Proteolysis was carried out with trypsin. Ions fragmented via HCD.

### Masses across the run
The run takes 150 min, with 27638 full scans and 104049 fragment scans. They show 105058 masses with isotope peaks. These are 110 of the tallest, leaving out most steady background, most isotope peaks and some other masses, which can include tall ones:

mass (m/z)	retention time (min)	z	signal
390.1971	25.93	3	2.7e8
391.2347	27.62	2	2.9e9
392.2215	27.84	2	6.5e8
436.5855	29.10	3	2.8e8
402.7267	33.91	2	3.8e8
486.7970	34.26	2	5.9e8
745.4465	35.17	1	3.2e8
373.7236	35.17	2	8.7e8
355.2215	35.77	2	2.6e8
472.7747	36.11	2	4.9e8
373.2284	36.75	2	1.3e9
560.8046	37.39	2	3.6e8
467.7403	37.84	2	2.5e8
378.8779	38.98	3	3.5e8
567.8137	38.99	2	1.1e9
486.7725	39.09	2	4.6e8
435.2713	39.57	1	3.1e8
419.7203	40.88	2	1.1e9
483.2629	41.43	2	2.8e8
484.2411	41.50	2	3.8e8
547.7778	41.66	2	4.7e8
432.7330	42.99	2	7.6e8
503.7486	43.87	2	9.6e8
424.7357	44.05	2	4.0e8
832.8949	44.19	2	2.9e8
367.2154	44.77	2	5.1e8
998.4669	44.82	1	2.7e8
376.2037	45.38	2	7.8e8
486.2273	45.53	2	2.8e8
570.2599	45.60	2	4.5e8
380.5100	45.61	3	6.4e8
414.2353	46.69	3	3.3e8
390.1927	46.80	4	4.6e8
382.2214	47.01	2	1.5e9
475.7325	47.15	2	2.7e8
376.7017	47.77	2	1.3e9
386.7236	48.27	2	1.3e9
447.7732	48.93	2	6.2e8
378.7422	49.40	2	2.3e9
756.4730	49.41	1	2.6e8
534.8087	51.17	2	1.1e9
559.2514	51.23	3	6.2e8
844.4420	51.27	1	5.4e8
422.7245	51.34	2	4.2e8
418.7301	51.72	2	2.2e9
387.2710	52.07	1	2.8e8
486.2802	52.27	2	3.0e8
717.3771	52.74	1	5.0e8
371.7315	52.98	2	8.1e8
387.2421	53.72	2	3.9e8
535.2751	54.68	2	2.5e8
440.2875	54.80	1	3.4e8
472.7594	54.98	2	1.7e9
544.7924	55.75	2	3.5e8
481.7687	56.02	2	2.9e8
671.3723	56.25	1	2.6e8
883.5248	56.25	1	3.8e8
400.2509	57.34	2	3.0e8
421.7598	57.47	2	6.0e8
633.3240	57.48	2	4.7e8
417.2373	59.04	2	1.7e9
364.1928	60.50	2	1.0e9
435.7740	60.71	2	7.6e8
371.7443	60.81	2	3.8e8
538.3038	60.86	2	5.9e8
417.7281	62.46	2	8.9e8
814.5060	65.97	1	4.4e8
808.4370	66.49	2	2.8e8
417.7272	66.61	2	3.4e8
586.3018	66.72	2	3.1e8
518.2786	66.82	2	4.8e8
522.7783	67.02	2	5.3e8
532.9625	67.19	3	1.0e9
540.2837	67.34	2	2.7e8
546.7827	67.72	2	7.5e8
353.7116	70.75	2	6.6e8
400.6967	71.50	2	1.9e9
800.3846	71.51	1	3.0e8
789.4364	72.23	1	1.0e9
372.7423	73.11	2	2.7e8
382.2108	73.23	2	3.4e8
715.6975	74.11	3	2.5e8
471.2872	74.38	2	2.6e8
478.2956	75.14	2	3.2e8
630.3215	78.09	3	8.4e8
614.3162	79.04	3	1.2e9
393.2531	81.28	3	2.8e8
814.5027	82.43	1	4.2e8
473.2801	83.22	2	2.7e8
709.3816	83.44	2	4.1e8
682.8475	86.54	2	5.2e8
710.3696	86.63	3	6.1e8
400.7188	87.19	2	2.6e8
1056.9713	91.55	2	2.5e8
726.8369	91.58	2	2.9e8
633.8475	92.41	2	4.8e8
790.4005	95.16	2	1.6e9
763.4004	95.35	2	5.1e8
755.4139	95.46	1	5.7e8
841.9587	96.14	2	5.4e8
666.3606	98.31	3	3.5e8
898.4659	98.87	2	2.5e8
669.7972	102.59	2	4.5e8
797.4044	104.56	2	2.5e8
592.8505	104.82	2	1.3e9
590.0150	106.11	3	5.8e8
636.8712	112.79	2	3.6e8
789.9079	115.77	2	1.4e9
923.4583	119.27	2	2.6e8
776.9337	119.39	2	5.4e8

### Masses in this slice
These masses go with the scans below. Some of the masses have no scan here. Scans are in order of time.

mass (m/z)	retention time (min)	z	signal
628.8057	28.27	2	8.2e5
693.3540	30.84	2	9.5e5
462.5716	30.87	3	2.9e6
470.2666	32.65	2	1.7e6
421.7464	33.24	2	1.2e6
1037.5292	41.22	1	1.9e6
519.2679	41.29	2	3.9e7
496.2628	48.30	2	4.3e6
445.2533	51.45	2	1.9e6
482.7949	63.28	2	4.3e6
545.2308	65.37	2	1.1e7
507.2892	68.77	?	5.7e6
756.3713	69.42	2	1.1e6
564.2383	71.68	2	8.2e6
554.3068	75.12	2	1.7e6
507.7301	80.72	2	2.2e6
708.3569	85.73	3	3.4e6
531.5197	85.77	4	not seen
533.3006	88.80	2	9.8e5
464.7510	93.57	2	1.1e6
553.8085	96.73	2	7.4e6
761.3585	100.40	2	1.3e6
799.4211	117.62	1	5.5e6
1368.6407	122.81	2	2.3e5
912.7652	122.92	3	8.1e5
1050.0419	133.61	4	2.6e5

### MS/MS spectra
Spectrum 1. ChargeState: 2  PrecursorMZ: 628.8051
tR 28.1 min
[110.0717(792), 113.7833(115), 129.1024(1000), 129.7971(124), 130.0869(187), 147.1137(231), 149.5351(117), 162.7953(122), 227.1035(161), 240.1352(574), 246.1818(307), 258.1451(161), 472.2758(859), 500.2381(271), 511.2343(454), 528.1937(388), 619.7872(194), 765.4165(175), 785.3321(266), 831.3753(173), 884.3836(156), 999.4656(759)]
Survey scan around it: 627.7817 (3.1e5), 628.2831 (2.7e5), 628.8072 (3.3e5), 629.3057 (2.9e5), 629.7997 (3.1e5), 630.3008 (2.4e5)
Labelled peaks:
| m/z | ion |
|---|---|
| 147.1137 | y1 |
| 246.1818 | y2 |
| 472.2758 | y4 |
| 831.3753 | y7 |
| 999.4656 | y9 |
| 500.2381 | y9^2+ |
| 258.1451 | b2 |
| 785.3321 | b7 |
| 129.1024 | y1-18 |
| 130.0869 | y1-17 |
| 240.1352 | b2-18 |
| 227.1035 | internal EP |
| 528.1937 | internal PADED |
Call: KEPADEDPEVK
Estimated confidence: 0.99
Other possibilities: none in contention

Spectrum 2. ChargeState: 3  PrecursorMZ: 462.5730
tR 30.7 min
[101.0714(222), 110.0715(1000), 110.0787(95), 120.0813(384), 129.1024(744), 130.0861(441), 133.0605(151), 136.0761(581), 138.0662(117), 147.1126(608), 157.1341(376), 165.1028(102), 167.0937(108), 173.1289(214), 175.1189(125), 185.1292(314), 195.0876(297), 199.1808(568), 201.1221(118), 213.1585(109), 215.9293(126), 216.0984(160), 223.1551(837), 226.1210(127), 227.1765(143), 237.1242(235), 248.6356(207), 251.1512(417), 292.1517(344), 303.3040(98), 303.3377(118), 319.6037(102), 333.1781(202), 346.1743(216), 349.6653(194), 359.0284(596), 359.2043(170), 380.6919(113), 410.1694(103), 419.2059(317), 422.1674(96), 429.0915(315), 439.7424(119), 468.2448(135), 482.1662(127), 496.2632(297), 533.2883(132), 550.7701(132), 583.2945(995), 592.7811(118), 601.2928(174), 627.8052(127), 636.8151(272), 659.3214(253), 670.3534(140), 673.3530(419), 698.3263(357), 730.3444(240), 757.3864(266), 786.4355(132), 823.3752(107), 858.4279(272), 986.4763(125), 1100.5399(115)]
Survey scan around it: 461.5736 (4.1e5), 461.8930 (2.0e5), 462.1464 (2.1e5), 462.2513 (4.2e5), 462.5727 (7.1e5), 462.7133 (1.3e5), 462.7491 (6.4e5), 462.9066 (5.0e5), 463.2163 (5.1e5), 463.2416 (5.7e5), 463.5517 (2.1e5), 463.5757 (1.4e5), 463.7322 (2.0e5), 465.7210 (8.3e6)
Labelled peaks:
| m/z | ion |
|---|---|
| 147.1126 | y1 |
| 333.1781 | y3 |
| 167.0937 | y3^2+ |
| 533.2883 | y5 |
| 670.3534 | y6 |
| 757.3864 | y7 |
| 858.4279 | y8 |
| 986.4763 | y9 |
| 1100.5399 | y10 |
| 550.7701 | y10^2+ |
| 601.2928 | y11^2+ |
| 636.8151 | y12^2+ |
| 185.1292 | b2 |
| 129.1024 | y1-18 |
| 130.0861 | y1-17 |
| 592.7811 | y11-17^2+ |
| 627.8052 | y12-18^2+ |
| 157.1341 | a2 |
| 101.0714 | Imm-Q |
| 110.0715 | Imm-H |
Call: IATNQTSHSLADK
Estimated confidence: 0.99
Other possibilities: none in contention

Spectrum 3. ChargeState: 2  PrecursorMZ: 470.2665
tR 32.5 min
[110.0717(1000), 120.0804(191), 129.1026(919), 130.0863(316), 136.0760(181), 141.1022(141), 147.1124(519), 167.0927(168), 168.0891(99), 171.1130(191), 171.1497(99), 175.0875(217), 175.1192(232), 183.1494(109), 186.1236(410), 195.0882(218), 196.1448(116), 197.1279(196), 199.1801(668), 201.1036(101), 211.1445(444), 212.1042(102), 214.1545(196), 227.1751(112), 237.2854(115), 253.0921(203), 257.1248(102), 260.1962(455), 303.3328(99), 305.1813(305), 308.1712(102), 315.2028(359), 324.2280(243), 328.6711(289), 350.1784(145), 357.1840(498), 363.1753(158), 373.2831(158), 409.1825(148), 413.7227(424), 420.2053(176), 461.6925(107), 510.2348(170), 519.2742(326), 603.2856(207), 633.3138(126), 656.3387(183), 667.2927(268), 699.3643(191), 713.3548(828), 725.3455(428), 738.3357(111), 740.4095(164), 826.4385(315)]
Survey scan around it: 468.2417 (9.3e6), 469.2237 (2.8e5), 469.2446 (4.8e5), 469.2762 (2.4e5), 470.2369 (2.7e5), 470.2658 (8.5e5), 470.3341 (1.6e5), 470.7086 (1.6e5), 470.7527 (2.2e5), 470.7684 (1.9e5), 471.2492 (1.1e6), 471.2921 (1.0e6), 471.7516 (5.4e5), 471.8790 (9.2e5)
Labelled peaks:
| m/z | ion |
|---|---|
| 147.1124 | y1 |
| 305.1813 | y3 |
| 420.2053 | y4 |
| 519.2742 | y5 |
| 656.3387 | y6 |
| 328.6711 | y6^2+ |
| 713.3548 | y7 |
| 357.1840 | y7^2+ |
| 826.4385 | y8 |
| 413.7227 | y8^2+ |
| 227.1751 | b2 |
| 129.1026 | y1-18 |
| 130.0863 | y1-17 |
| 186.1236 | y2-18 |
| 199.1801 | a2 |
| 167.0927 | internal GH-28 |
| 171.1130 | internal LG |
| 195.0882 | internal GH |
| 308.1712 | internal LGH |
| 409.1825 | internal GHVD |
| 110.0717 | Imm-H |
Call: ILGHVDTGK
Estimated confidence: 0.99
Other possibilities: none in contention

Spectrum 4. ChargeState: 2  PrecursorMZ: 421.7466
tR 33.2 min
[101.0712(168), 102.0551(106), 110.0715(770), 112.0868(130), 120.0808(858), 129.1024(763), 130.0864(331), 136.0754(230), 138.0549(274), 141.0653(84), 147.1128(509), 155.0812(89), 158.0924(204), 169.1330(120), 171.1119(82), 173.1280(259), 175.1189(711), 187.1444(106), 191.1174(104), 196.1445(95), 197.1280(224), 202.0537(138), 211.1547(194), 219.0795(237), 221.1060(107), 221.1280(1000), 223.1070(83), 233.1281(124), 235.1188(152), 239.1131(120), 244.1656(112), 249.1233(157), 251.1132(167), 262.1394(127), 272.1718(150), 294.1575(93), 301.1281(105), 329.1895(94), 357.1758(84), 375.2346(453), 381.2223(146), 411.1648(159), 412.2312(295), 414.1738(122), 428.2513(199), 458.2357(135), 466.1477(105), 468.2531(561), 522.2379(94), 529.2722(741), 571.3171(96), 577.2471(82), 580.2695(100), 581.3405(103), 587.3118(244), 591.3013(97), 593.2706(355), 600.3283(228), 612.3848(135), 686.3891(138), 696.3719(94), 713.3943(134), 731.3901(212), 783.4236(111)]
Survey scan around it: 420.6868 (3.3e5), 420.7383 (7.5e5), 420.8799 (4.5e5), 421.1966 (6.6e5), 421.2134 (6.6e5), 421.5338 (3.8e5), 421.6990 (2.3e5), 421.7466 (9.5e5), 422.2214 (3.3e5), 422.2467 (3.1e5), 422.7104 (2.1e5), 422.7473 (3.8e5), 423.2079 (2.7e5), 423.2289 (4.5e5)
Labelled peaks:
| m/z | ion |
|---|---|
| 175.1189 | y1 |
| 375.2346 | y3 |
| 587.3118 | y5 |
| 294.1575 | y5^2+ |
| 686.3891 | y6 |
| 468.2531 | b4 |
| 581.3405 | b5 |
| 158.0924 | y1-17 |
| 112.0868 | Imm-R-17 |
Call: RVPDLSR
Estimated confidence: 0.98
Other possibilities: none in contention

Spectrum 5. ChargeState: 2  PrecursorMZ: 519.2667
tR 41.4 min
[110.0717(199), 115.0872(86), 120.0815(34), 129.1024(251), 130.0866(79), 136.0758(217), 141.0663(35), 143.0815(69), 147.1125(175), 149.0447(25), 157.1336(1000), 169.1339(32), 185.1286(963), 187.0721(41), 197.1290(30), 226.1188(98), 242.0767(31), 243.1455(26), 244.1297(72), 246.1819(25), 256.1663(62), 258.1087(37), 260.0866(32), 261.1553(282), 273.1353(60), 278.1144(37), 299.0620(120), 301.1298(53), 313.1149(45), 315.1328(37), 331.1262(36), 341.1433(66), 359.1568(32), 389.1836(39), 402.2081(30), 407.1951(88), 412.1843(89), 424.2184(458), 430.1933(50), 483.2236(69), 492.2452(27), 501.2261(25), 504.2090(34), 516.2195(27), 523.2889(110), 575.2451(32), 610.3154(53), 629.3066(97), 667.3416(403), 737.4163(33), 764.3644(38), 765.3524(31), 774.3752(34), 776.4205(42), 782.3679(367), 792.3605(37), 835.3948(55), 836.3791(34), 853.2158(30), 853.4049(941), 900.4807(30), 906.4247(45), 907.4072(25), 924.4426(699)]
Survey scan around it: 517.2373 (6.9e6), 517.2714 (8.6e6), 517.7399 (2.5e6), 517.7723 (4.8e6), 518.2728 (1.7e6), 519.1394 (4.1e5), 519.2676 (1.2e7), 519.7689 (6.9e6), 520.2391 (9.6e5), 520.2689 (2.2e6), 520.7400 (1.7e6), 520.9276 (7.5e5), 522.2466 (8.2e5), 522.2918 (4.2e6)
Labelled peaks:
| m/z | ion |
|---|---|
| 147.1125 | y1 |
| 261.1553 | y2 |
| 424.2184 | y3 |
| 523.2889 | y4 |
| 610.3154 | y5 |
| 667.3416 | y6 |
| 782.3679 | y7 |
| 853.4049 | y8 |
| 924.4426 | y9 |
| 185.1286 | b2 |
| 256.1663 | b3 |
| 129.1024 | y1-18 |
| 130.0866 | y1-17 |
| 243.1455 | y2-18 |
| 244.1297 | y2-17 |
| 407.1951 | y3-17 |
| 764.3644 | y7-18 |
| 835.3948 | y8-18 |
| 836.3791 | y8-17 |
| 906.4247 | y9-18 |
| 907.4072 | y9-17 |
| 157.1336 | a2 |
| 115.0872 | internal AA-28 |
| 143.0815 | internal AA |
| 187.0721 | internal AD |
| 242.0767 | internal DGS-18 |
| 258.1087 | internal AAD |
| 260.0866 | internal DGS |
| 278.1144 | internal YN |
| 331.1262 | internal ADGS |
| 359.1568 | internal DGSV |
| 136.0758 | Imm-Y |
Call: IAADGSVYNK
Estimated confidence: 0.99
Other possibilities: none in contention

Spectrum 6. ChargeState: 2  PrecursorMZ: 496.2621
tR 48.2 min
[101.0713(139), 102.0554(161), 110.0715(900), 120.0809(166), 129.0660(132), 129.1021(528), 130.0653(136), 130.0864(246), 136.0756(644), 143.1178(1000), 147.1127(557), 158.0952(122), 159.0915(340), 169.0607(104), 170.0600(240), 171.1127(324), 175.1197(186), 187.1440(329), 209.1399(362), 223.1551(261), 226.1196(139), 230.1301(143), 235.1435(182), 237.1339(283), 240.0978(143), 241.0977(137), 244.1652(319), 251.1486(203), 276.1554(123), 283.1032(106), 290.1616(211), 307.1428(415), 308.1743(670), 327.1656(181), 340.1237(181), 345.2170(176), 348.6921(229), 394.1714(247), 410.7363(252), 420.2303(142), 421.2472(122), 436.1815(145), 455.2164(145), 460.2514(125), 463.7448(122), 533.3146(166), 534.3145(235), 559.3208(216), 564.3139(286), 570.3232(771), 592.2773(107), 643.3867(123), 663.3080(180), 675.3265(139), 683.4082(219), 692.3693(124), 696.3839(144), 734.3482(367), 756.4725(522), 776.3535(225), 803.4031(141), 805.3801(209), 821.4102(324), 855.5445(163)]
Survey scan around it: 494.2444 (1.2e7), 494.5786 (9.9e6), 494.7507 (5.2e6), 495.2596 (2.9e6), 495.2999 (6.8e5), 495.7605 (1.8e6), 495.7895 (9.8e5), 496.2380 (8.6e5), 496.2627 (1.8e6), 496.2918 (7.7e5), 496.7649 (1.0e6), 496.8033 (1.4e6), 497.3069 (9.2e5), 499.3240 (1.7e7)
Labelled peaks:
| m/z | ion |
|---|---|
| 147.1127 | y1 |
| 564.3139 | y5 |
| 692.3693 | y6 |
| 821.4102 | y7 |
| 171.1127 | b2 |
| 129.1021 | y1-18 |
| 130.0864 | y1-17 |
| 803.4031 | y7-18 |
| 143.1178 | a2 |
| 101.0713 | Imm-Q |
| 102.0554 | Imm-E |
| 120.0809 | Imm-F |
Call: AVEQGFNVK
Estimated confidence: 0.98
Other possibilities: none in contention

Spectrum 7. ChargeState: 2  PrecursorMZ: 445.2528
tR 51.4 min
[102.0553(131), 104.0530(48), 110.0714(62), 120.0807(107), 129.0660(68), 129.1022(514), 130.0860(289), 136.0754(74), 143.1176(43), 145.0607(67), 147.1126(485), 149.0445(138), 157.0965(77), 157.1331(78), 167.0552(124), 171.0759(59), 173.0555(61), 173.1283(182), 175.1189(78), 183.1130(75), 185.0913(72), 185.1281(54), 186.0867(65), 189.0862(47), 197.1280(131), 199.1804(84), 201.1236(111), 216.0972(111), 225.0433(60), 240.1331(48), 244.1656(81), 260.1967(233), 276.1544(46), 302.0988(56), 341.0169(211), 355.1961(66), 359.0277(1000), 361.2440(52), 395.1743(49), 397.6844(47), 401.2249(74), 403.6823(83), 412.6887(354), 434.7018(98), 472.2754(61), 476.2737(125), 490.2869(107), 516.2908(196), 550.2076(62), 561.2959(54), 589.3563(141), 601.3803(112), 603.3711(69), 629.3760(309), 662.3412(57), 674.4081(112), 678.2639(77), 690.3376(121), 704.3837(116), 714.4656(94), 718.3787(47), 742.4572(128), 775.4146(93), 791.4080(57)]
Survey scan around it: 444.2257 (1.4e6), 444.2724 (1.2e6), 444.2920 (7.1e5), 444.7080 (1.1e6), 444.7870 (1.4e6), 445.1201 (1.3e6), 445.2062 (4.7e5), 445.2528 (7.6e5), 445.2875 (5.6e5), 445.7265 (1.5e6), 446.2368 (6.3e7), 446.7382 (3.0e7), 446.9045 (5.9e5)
Labelled peaks:
| m/z | ion |
|---|---|
| 147.1126 | y1 |
| 260.1967 | y2 |
| 361.2440 | y3 |
| 490.2869 | y4 |
| 603.3711 | y5 |
| 674.4081 | y6 |
| 216.0972 | b2 |
| 129.1022 | y1-18 |
| 130.0860 | y1-17 |
| 472.2754 | y4-18 |
| 102.0553 | Imm-E |
Call: TNALETLK
Estimated confidence: 0.99
Other possibilities: none in contention

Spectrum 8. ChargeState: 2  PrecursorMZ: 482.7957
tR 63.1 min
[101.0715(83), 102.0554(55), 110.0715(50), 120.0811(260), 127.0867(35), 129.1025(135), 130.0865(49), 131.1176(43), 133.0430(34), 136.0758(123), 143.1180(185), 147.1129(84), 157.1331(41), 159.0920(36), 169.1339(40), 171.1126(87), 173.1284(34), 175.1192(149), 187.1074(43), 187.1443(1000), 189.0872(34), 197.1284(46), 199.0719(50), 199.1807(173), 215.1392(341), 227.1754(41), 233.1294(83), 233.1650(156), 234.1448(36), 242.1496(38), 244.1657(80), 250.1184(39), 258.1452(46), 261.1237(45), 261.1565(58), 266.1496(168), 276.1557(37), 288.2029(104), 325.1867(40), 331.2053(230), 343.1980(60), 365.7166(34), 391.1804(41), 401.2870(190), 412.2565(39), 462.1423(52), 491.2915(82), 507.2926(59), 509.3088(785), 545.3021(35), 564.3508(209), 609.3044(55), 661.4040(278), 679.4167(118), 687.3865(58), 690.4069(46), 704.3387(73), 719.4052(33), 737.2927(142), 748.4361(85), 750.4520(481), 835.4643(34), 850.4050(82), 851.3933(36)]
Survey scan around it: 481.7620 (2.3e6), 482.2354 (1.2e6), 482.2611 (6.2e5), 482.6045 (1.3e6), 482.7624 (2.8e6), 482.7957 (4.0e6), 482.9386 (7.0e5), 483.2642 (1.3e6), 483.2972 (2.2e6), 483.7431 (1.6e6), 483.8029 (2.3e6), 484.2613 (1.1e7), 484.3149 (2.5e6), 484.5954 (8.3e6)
Labelled peaks:
| m/z | ion |
|---|---|
| 147.1129 | y1 |
| 244.1657 | y2 |
| 412.2565 | y4 |
| 509.3088 | y5 |
| 679.4167 | y7 |
| 750.4520 | y8 |
| 215.1392 | b2 |
| 343.1980 | b4 |
| 129.1025 | y1-18 |
| 130.0865 | y1-17 |
| 197.1284 | b2-18 |
| 325.1867 | b4-18 |
| 187.1443 | a2 |
| 143.1180 | internal GI-28 |
| 171.1126 | internal GI |
| 242.1496 | internal LAG |
| 266.1496 | internal PPA |
Call: TLAGIPPAPK
Estimated confidence: 0.99
Other possibilities: none in contention

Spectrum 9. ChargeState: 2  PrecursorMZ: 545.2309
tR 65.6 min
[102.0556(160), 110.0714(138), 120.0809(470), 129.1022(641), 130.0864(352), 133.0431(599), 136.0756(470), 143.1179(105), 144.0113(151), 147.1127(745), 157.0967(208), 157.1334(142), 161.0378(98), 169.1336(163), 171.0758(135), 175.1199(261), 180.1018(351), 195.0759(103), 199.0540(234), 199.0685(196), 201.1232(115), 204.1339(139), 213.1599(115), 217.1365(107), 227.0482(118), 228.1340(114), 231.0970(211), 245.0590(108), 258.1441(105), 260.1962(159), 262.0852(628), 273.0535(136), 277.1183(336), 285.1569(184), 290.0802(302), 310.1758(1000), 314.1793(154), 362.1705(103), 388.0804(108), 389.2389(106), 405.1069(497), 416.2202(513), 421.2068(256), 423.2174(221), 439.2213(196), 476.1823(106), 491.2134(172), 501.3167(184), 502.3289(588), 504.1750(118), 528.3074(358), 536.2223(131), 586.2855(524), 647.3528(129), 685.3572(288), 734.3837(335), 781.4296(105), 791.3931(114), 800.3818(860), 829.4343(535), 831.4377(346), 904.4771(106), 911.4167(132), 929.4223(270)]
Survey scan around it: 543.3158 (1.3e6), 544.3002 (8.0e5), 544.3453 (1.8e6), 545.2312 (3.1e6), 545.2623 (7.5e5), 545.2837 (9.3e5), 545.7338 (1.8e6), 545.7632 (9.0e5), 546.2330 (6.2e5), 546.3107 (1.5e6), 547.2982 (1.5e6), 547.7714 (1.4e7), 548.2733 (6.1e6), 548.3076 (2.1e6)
Labelled peaks:
| m/z | ion |
|---|---|
| 147.1127 | y1 |
| 310.1758 | y2 |
| 439.2213 | y3 |
| 586.2855 | y4 |
| 685.3572 | y5 |
| 800.3818 | y6 |
| 929.4223 | y7 |
| 290.0802 | b2 |
| 405.1069 | b3 |
| 504.1750 | b4 |
| 129.1022 | y1-18 |
| 130.0864 | y1-17 |
| 421.2068 | y3-18 |
| 911.4167 | y7-18 |
| 133.0431 | a1 |
| 262.0852 | a2 |
| 476.1823 | a4 |
| 536.2223 | precursor-18^2+ |
| 277.1183 | internal FE |
| 362.1705 | internal DVF |
| 491.2134 | internal EDVF |
| 102.0556 | Imm-E |
| 120.0809 | Imm-F |
| 136.0756 | Imm-Y |
Call: C(+57.02)EDVFEYK
Estimated confidence: 0.99
Other possibilities: none in contention

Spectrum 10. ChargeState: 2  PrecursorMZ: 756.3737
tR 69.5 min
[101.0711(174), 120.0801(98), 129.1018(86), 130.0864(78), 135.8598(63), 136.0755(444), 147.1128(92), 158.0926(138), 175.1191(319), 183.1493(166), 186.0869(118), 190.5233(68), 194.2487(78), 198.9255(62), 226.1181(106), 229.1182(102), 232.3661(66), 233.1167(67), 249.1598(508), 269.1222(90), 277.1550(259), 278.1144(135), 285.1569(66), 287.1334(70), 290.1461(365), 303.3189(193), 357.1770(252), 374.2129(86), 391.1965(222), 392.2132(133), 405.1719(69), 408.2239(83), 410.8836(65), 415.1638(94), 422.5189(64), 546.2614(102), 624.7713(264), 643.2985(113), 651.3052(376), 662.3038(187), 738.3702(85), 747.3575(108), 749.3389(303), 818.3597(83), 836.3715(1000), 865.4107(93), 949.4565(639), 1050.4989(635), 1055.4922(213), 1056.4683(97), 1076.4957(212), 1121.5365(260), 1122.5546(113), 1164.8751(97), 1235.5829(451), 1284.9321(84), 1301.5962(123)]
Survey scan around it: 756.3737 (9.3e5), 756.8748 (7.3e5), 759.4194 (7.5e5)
Labelled peaks:
| m/z | ion |
|---|---|
| 175.1191 | y1 |
| 290.1461 | y2 |
| 405.1719 | y3 |
| 662.3038 | y6 |
| 749.3389 | y7 |
| 836.3715 | y8 |
| 949.4565 | y9 |
| 1050.4989 | y10 |
| 1121.5365 | y11 |
| 1235.5829 | y12 |
| 277.1550 | b2 |
| 391.1965 | b3 |
| 158.0926 | y1-17 |
| 818.3597 | y8-18 |
| 546.2614 | b5-17 |
| 249.1598 | a2 |
| 747.3575 | precursor-18^2+ |
| 186.0869 | internal NA |
| 229.1182 | internal ID |
| 269.1222 | internal NAT-18 |
| 278.1144 | internal YN |
| 287.1334 | internal NAT |
| 136.0755 | Imm-Y |
Call: LYNATLSSGSIDDR
Estimated confidence: 0.99
Other possibilities: none in contention

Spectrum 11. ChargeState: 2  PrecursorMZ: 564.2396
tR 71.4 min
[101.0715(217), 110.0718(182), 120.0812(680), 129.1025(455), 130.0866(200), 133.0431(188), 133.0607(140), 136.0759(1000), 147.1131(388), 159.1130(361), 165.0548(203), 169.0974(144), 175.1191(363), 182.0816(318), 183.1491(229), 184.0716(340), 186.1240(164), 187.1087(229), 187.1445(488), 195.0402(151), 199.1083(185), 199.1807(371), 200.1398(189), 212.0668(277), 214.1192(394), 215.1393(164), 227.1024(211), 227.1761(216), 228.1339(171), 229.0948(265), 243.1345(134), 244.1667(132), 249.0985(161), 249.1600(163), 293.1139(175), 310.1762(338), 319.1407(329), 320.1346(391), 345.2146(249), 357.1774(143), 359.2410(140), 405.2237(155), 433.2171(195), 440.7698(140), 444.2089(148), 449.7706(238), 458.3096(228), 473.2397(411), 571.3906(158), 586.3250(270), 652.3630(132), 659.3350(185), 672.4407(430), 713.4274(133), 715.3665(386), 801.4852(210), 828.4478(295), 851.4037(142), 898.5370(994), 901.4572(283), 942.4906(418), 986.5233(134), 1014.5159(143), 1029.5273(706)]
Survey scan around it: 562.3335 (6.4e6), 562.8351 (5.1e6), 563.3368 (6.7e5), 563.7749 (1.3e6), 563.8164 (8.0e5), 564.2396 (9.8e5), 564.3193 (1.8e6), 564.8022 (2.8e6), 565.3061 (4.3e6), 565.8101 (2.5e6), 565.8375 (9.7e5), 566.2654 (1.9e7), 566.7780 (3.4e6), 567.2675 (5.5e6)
Labelled peaks:
| m/z | ion |
|---|---|
| 182.0816 | y1 |
| 214.1192 | b2 |
| 293.1139 | y2-17 |
| 310.1762 | b3-17 |
| 186.1240 | a2 |
| 101.0715 | Imm-Q |
| 133.0431 | Imm-C(cam) |
| 136.0759 | Imm-Y |
Call: VNLDTDC(+57.02)QY
Estimated confidence: 0.45
Other possibilities: none in contention

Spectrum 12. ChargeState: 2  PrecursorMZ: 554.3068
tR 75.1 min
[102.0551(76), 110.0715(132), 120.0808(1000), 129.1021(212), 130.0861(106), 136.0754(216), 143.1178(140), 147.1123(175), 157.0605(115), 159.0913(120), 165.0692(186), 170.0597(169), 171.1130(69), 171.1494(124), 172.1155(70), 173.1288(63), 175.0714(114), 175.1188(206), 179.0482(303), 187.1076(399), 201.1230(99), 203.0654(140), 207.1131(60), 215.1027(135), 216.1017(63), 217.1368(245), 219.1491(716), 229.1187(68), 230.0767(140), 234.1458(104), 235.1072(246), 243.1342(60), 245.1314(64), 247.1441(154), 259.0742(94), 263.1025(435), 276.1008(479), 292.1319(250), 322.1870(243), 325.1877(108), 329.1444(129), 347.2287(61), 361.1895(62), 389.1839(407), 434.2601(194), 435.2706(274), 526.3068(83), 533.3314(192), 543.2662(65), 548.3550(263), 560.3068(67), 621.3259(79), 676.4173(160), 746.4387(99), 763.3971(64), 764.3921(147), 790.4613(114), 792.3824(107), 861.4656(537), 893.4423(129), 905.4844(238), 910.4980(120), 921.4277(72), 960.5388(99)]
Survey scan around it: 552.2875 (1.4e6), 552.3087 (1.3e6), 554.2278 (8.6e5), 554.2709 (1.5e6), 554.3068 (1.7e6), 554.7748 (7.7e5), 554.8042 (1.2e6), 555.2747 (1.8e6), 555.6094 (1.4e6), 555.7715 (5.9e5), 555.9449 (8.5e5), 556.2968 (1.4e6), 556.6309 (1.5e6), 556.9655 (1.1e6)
Labelled peaks:
| m/z | ion |
|---|---|
| 147.1123 | y1 |
| 234.1458 | y2 |
| 347.2287 | y3 |
| 434.2601 | y4 |
| 533.3314 | y5 |
| 746.4387 | y7 |
| 861.4656 | y8 |
| 960.5388 | y9 |
| 247.1441 | b2 |
| 129.1021 | y1-18 |
| 130.0861 | y1-17 |
| 219.1491 | a2 |
| 329.1444 | internal VDN |
| 120.0808 | Imm-F |
Call: FVDNVVSLSK
Estimated confidence: 0.99
Other possibilities: none in contention
Further peaks fit a co-eluting peptide: SDDNQLLFR (2+), giving y1 175.1188, b2 203.0654, y2 322.1870, y3 435.2706, y4 548.3550, y5 676.4173, y6 790.4613, y7 905.4844

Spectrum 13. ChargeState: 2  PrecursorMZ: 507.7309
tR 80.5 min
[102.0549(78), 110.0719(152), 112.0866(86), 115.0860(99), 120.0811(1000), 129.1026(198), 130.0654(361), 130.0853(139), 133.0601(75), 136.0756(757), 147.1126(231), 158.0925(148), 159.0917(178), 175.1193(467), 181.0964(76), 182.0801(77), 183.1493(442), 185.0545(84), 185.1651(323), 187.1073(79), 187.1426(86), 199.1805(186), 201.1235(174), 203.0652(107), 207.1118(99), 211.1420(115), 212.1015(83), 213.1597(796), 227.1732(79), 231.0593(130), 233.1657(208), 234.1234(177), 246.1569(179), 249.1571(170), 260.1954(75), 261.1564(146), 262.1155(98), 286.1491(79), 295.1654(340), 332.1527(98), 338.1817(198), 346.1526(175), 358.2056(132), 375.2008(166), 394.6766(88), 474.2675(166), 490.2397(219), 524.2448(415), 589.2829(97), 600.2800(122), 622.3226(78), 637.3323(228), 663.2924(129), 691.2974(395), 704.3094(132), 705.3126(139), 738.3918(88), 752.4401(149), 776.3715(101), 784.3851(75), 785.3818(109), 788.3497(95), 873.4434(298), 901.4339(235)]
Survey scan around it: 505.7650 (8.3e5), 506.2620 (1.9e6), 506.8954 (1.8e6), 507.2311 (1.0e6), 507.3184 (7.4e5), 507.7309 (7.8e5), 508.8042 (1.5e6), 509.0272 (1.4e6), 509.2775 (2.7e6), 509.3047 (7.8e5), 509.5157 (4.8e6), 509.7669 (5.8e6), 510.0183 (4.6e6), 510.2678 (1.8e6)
Labelled peaks:
| m/z | ion |
|---|---|
| 175.1193 | y1 |
| 338.1817 | y2 |
| 524.2448 | y4 |
| 637.3323 | y5 |
| 784.3851 | y6 |
| 231.0593 | b2 |
| 158.0925 | y1-17 |
| 203.0652 | a2 |
| 102.0549 | Imm-E |
| 112.0866 | Imm-R-17 |
| 120.0811 | Imm-F |
| 136.0756 | Imm-Y |
Call: DDFLGEYR
Estimated confidence: 0.99
Other possibilities: none in contention

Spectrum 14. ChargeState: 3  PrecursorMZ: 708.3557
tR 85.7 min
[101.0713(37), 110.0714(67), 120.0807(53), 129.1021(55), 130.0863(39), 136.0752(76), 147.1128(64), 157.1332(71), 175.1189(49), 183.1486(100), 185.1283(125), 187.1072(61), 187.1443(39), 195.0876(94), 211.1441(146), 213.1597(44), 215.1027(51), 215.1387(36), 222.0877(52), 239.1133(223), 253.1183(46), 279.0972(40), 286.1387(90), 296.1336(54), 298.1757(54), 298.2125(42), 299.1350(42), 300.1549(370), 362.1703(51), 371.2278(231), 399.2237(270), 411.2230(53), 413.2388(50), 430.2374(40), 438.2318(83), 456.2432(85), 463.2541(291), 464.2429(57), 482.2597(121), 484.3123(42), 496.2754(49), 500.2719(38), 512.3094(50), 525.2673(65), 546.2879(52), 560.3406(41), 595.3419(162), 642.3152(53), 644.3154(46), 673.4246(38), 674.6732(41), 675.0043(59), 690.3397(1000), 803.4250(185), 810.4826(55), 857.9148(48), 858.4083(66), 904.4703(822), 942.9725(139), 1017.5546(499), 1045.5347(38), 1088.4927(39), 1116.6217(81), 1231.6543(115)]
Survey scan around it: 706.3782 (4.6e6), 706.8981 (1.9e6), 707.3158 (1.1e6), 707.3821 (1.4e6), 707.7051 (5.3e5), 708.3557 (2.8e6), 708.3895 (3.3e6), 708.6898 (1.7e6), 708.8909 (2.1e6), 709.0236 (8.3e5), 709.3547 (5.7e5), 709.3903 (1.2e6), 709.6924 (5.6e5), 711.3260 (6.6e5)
Labelled peaks:
| m/z | ion |
|---|---|
| 147.1128 | y1 |
| 560.3406 | y5 |
| 673.4246 | y6 |
| 810.4826 | y7 |
| 857.9148 | y15^2+ |
| 942.9725 | y17^2+ |
| 674.6732 | y18^3+ |
| 239.1133 | b2 |
| 296.1336 | b3 |
| 129.1021 | y1-18 |
| 130.0863 | y1-17 |
| 101.0713 | Imm-Q |
| 110.0714 | Imm-H |
| 675.0043 | y18^3+ 13C |
Call: THGLTDGTEC(+57.02)LQHLIQTAK
Estimated confidence: 0.90
Other possibilities: none in contention

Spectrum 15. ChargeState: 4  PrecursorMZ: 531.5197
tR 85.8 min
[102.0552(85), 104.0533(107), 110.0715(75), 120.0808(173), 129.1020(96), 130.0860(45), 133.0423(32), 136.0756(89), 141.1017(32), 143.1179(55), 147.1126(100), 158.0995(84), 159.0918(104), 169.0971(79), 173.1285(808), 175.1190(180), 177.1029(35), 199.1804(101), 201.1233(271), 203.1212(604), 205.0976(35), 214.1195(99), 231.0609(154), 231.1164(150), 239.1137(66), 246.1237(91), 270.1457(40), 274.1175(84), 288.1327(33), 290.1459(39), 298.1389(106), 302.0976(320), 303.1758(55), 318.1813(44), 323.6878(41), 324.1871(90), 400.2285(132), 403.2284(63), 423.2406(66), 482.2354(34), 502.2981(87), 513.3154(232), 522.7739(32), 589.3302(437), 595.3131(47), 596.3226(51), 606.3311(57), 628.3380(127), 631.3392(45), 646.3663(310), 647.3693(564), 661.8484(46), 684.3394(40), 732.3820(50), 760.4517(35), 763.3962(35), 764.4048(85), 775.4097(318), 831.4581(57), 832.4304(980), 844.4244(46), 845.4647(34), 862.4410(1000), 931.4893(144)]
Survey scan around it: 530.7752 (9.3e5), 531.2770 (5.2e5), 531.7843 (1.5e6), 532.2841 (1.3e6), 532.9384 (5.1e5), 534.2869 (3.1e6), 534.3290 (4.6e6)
Labelled peaks:
| m/z | ion |
|---|---|
| 147.1126 | y1 |
| 606.3311 | y10^2+ |
| 239.1137 | b2 |
| 129.1020 | y1-18 |
| 130.0860 | y1-17 |
| 201.1233 | y2-17 |
| 661.8484 | y11-18^2+ |
| 102.0552 | Imm-E |
| 110.0715 | Imm-H |
| 133.0423 | Imm-C(cam) |
Call: THGLTDGTEC(+57.02)LQHLIQTAK
Estimated confidence: 0.60
Other possibilities: none in contention

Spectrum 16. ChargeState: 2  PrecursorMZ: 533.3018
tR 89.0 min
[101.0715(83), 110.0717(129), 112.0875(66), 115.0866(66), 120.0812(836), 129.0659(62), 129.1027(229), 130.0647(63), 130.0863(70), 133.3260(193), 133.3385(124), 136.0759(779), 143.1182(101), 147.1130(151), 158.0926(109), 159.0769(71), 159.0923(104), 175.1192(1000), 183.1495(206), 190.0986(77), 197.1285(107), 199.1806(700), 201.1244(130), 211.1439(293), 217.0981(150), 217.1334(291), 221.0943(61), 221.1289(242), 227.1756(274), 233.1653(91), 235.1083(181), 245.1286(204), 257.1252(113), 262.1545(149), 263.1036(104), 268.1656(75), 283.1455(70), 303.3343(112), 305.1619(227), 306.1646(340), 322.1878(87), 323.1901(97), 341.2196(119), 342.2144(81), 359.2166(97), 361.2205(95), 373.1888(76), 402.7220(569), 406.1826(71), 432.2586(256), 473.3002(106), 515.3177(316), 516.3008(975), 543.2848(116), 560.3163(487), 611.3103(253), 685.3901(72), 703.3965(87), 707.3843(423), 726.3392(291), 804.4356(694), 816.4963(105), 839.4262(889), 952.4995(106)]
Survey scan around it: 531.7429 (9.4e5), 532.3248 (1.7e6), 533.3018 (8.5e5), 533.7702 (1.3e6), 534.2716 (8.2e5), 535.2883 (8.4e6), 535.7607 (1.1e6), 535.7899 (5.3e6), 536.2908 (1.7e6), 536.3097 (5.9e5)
Labelled peaks:
| m/z | ion |
|---|---|
| 175.1192 | y1 |
| 262.1545 | y2 |
| 611.3103 | y5 |
| 306.1646 | y5^2+ |
| 726.3392 | y6 |
| 839.4262 | y7 |
| 952.4995 | y8 |
| 227.1756 | b2 |
| 703.3965 | b6 |
| 804.4356 | b7 |
| 158.0926 | y1-17 |
| 245.1286 | y2-17 |
| 685.3901 | b6-18 |
| 199.1806 | a2 |
| 112.0875 | Imm-R-17 |
| 120.0812 | Imm-F |
Call: IILDFTTSR
Estimated confidence: 0.99
Other possibilities: none in contention
Further peaks fit a co-eluting peptide: FDPFQAVSR (2+), giving b2 263.1036, y3 361.2205, y4 432.2586, y5 560.3163, y6 707.3843

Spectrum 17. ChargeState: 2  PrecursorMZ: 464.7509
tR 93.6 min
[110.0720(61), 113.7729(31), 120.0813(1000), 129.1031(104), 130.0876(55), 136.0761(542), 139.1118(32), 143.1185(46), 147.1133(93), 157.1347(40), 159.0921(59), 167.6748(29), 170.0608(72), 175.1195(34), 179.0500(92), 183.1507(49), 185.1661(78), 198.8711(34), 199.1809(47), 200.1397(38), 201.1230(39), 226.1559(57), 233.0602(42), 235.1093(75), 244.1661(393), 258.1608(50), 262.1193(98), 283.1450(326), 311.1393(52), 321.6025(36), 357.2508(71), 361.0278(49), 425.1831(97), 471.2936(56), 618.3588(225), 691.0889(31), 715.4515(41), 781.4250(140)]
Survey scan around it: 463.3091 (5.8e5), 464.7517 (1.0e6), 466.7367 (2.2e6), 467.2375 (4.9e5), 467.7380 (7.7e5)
Labelled peaks:
| m/z | ion |
|---|---|
| 147.1133 | y1 |
| 244.1661 | y2 |
| 357.2508 | y3 |
| 471.2936 | y4 |
| 618.3588 | y5 |
| 781.4250 | y6 |
| 311.1393 | b2 |
| 129.1031 | y1-18 |
| 130.0876 | y1-17 |
| 226.1559 | y2-18 |
| 283.1450 | a2 |
| 262.1193 | internal FN |
| 425.1831 | internal YFN |
| 120.0813 | Imm-F |
| 136.0761 | Imm-Y |
Call: FYFNLPK
Estimated confidence: 0.99
Other possibilities: none in contention

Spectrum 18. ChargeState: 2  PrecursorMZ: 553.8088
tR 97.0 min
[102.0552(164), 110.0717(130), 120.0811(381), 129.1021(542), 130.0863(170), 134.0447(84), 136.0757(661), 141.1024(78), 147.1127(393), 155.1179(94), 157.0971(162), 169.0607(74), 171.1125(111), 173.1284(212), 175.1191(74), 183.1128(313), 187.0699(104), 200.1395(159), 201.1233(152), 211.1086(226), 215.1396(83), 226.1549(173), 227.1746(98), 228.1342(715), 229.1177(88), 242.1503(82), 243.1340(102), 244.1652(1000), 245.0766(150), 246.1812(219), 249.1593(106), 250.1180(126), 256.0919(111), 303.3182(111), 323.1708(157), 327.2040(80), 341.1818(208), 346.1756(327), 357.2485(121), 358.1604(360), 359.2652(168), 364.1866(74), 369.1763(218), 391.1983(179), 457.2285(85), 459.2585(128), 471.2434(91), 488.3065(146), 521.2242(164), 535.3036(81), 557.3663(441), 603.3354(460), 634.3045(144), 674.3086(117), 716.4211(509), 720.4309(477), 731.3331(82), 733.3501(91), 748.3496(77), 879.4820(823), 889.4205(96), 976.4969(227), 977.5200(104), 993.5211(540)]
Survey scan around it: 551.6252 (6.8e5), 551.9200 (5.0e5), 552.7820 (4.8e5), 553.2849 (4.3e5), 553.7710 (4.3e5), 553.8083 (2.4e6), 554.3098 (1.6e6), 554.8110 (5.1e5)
Labelled peaks:
| m/z | ion |
|---|---|
| 147.1127 | y1 |
| 246.1812 | y2 |
| 359.2652 | y3 |
| 488.3065 | y4 |
| 603.3354 | y5 |
| 716.4211 | y6 |
| 879.4820 | y7 |
| 993.5211 | y8 |
| 228.1342 | b2 |
| 391.1983 | b3 |
| 748.3496 | b6 |
| 129.1021 | y1-18 |
| 130.0863 | y1-17 |
| 976.4969 | y8-17 |
| 211.1086 | b2-17 |
| 200.1395 | a2 |
| 201.1233 | internal LD-28 |
| 215.1396 | internal EL-28 |
| 229.1177 | internal LD |
| 243.1340 | internal EL |
| 245.0766 | internal DE |
| 358.1604 | internal LDE |
| 457.2285 | internal DELV |
| 471.2434 | internal LDEL |
| 521.2242 | internal YLDE |
| 102.0552 | Imm-E |
| 136.0757 | Imm-Y |
Call: INYLDELVK
Estimated confidence: 0.99
Other possibilities: none in contention

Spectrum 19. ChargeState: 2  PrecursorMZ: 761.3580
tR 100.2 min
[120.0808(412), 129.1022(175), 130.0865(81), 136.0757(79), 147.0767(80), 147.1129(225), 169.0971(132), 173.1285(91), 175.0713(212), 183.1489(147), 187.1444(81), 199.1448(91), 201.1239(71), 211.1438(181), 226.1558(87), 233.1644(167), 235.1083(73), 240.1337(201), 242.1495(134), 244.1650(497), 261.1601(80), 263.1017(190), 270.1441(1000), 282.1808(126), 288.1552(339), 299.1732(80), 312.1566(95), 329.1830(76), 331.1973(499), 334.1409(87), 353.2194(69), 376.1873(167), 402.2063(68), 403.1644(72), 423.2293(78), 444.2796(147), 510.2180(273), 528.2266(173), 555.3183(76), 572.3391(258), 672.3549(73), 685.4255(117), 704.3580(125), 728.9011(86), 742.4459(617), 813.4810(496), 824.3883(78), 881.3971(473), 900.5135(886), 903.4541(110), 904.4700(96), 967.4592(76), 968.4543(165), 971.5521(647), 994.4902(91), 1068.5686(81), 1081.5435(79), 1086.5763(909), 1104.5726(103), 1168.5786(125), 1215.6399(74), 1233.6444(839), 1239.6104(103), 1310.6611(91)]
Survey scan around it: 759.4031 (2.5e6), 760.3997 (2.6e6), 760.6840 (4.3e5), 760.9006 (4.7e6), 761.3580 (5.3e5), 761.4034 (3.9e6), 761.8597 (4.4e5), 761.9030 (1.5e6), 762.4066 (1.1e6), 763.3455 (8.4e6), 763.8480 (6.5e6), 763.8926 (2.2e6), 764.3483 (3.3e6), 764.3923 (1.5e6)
Labelled peaks:
| m/z | ion |
|---|---|
| 147.1129 | y1 |
| 423.2293 | y3 |
| 824.3883 | y8 |
| 881.3971 | y9 |
| 994.4902 | y10 |
| 312.1566 | b3 |
| 528.2266 | b5 |
| 129.1022 | y1-18 |
| 130.0865 | y1-17 |
| 510.2180 | b5-18 |
| 120.0808 | Imm-F |
Call: (-17.03)-QSLDTIGGSDAAFEK
Estimated confidence: 0.90
Other possibilities: none in contention

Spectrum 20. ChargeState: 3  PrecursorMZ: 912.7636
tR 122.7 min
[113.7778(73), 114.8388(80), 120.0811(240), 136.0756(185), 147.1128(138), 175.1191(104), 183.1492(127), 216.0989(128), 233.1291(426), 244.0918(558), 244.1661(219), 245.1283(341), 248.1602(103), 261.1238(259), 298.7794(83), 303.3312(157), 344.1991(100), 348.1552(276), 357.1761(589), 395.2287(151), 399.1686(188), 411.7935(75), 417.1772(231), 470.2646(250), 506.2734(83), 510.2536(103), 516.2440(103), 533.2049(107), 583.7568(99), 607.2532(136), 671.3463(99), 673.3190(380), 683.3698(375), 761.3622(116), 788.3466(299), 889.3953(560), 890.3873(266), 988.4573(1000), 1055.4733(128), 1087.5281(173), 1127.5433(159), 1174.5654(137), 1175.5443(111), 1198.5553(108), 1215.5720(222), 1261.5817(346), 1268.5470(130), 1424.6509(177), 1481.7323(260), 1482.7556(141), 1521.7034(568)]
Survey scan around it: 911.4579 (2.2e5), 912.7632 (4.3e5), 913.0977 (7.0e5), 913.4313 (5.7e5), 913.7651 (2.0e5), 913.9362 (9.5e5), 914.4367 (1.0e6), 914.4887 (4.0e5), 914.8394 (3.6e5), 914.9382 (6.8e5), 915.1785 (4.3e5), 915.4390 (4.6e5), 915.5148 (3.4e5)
Labelled peaks:
| m/z | ion |
|---|---|
| 147.1128 | y1 |
| 248.1602 | y2 |
| 395.2287 | y3 |
| 510.2536 | y4 |
| 673.3190 | y5 |
| 788.3466 | y6 |
| 889.3953 | y7 |
| 988.4573 | y8 |
| 1087.5281 | y9 |
| 1174.5654 | y10 |
| 1261.5817 | y11 |
| 1424.6509 | y12 |
| 1521.7034 | y13 |
| 761.3622 | y13^2+ |
| 244.0918 | b2 |
| 357.1761 | b3 |
| 470.2646 | b4 |
| 683.3698 | b6 |
| 1215.5720 | b12 |
| 1055.4733 | b10-18 |
| 1198.5553 | b12-17 |
| 216.0989 | a2 |
| 233.1291 | internal PY-28 |
| 261.1238 | internal PY |
| 348.1552 | internal PYS |
| 120.0811 | Imm-F |
| 136.0756 | Imm-Y |
Call: NEIINVGMDSAAPYSSVVTDYDFTK
Estimated confidence: 0.99
Other possibilities: none in contention

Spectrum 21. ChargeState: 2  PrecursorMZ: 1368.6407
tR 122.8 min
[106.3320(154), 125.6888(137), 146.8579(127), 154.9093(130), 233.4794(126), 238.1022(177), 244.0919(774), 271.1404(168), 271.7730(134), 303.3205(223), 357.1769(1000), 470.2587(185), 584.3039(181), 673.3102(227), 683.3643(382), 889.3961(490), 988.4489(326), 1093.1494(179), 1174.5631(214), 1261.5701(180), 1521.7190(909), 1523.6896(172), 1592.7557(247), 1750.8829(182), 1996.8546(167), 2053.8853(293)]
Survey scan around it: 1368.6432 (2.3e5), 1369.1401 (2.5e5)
The same neutral mass as scan 20, at another charge and at about the same time. Shared peaks include that scan's b4, b6, y5, y7, y8, y10, y11 and y13.
Labelled peaks:
| m/z | ion |
|---|---|
| 673.3102 | y5 |
| 889.3961 | y7 |
| 988.4489 | y8 |
| 1174.5631 | y10 |
| 1261.5701 | y11 |
| 1521.7190 | y13 |
| 1592.7557 | y14 |
| 1996.8546 | y18 |
| 2053.8853 | y19 |
| 244.0919 | b2 |
| 357.1769 | b3 |
| 470.2587 | b4 |
| 584.3039 | b5 |
| 683.3643 | b6 |
| 271.1404 | internal NVG |
Call: NEIINVGMDSAAPYSSVVTDYDFTK
Estimated confidence: 0.99
Other possibilities: none in contention

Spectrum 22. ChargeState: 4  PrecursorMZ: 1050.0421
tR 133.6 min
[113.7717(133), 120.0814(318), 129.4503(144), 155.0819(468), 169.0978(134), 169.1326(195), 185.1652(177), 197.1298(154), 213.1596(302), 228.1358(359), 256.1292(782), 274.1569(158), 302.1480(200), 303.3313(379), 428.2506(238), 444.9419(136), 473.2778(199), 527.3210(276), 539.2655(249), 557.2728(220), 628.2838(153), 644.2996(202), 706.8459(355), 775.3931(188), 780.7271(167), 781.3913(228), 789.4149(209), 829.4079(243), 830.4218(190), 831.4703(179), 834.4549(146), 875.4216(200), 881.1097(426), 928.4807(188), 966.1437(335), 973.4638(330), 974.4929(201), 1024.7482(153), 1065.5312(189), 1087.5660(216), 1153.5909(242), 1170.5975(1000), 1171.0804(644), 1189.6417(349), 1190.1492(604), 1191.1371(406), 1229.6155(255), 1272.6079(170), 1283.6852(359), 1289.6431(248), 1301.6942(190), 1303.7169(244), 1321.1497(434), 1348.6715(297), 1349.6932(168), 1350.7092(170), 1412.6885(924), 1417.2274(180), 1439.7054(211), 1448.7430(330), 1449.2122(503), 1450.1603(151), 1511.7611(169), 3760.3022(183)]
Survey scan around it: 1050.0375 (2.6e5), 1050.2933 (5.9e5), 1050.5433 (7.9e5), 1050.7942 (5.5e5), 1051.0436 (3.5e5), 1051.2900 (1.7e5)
Labelled peaks:
| m/z | ion |
|---|---|
| 973.4638 | y8 |
| 1412.6885 | y12 |
| 706.8459 | y12^2+ |
| 1511.7611 | y13 |
| 1065.5312 | y18^2+ |
| 1170.5975 | y20^2+ |
| 780.7271 | y20^3+ |
| 1272.6079 | y22^2+ |
| 1321.1497 | y23^2+ |
| 881.1097 | y23^3+ |
| 1448.7430 | y26^2+ |
| 966.1437 | y26^3+ |
| 213.1596 | b2 |
| 428.2506 | b4 |
| 527.3210 | b5 |
| 1087.5660 | b10 |
| 1301.6942 | b12 |
| 1439.7054 | y26-18^2+ |
| 1283.6852 | b12-18 |
| 185.1652 | a2 |
| 256.1292 | internal PGT |
| 302.1480 | internal PGF |
| 557.2728 | internal PGTPGF |
| 120.0814 | Imm-F |
Call: VLTNVALDNFTLPGTPGFPLNNVYQVPVQDHNSM(+15.99)DLLK
Estimated confidence: 0.90
Other possibilities: none in contention

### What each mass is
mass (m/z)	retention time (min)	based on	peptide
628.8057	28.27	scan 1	KEPADEDPEVK
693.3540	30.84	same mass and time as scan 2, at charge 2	IATNQTSHSLADK
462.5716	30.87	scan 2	IATNQTSHSLADK
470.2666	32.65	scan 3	ILGHVDTGK
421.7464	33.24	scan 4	RVPDLSR
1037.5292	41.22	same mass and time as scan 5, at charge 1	IAADGSVYNK
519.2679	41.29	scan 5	IAADGSVYNK
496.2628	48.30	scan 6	AVEQGFNVK
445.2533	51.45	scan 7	TNALETLK
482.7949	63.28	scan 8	TLAGIPPAPK
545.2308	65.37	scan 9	C(+57.02)EDVFEYK
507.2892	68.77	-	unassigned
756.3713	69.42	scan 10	LYNATLSSGSIDDR
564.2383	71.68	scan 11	VNLDTDC(+57.02)QY (only a guess)
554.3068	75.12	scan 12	FVDNVVSLSK
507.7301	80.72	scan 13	DDFLGEYR
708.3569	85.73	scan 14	THGLTDGTEC(+57.02)LQHLIQTAK
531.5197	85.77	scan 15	THGLTDGTEC(+57.02)LQHLIQTAK (uncertain)
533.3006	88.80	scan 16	IILDFTTSR
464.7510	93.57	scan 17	FYFNLPK
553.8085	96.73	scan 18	INYLDELVK
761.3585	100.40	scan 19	(-17.03)-QSLDTIGGSDAAFEK
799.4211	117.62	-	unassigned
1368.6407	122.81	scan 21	NEIINVGMDSAAPYSSVVTDYDFTK
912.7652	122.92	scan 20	NEIINVGMDSAAPYSSVVTDYDFTK
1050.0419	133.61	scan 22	VLTNVALDNFTLPGTPGFPLNNVYQVPVQDHNSM(+15.99)DLLK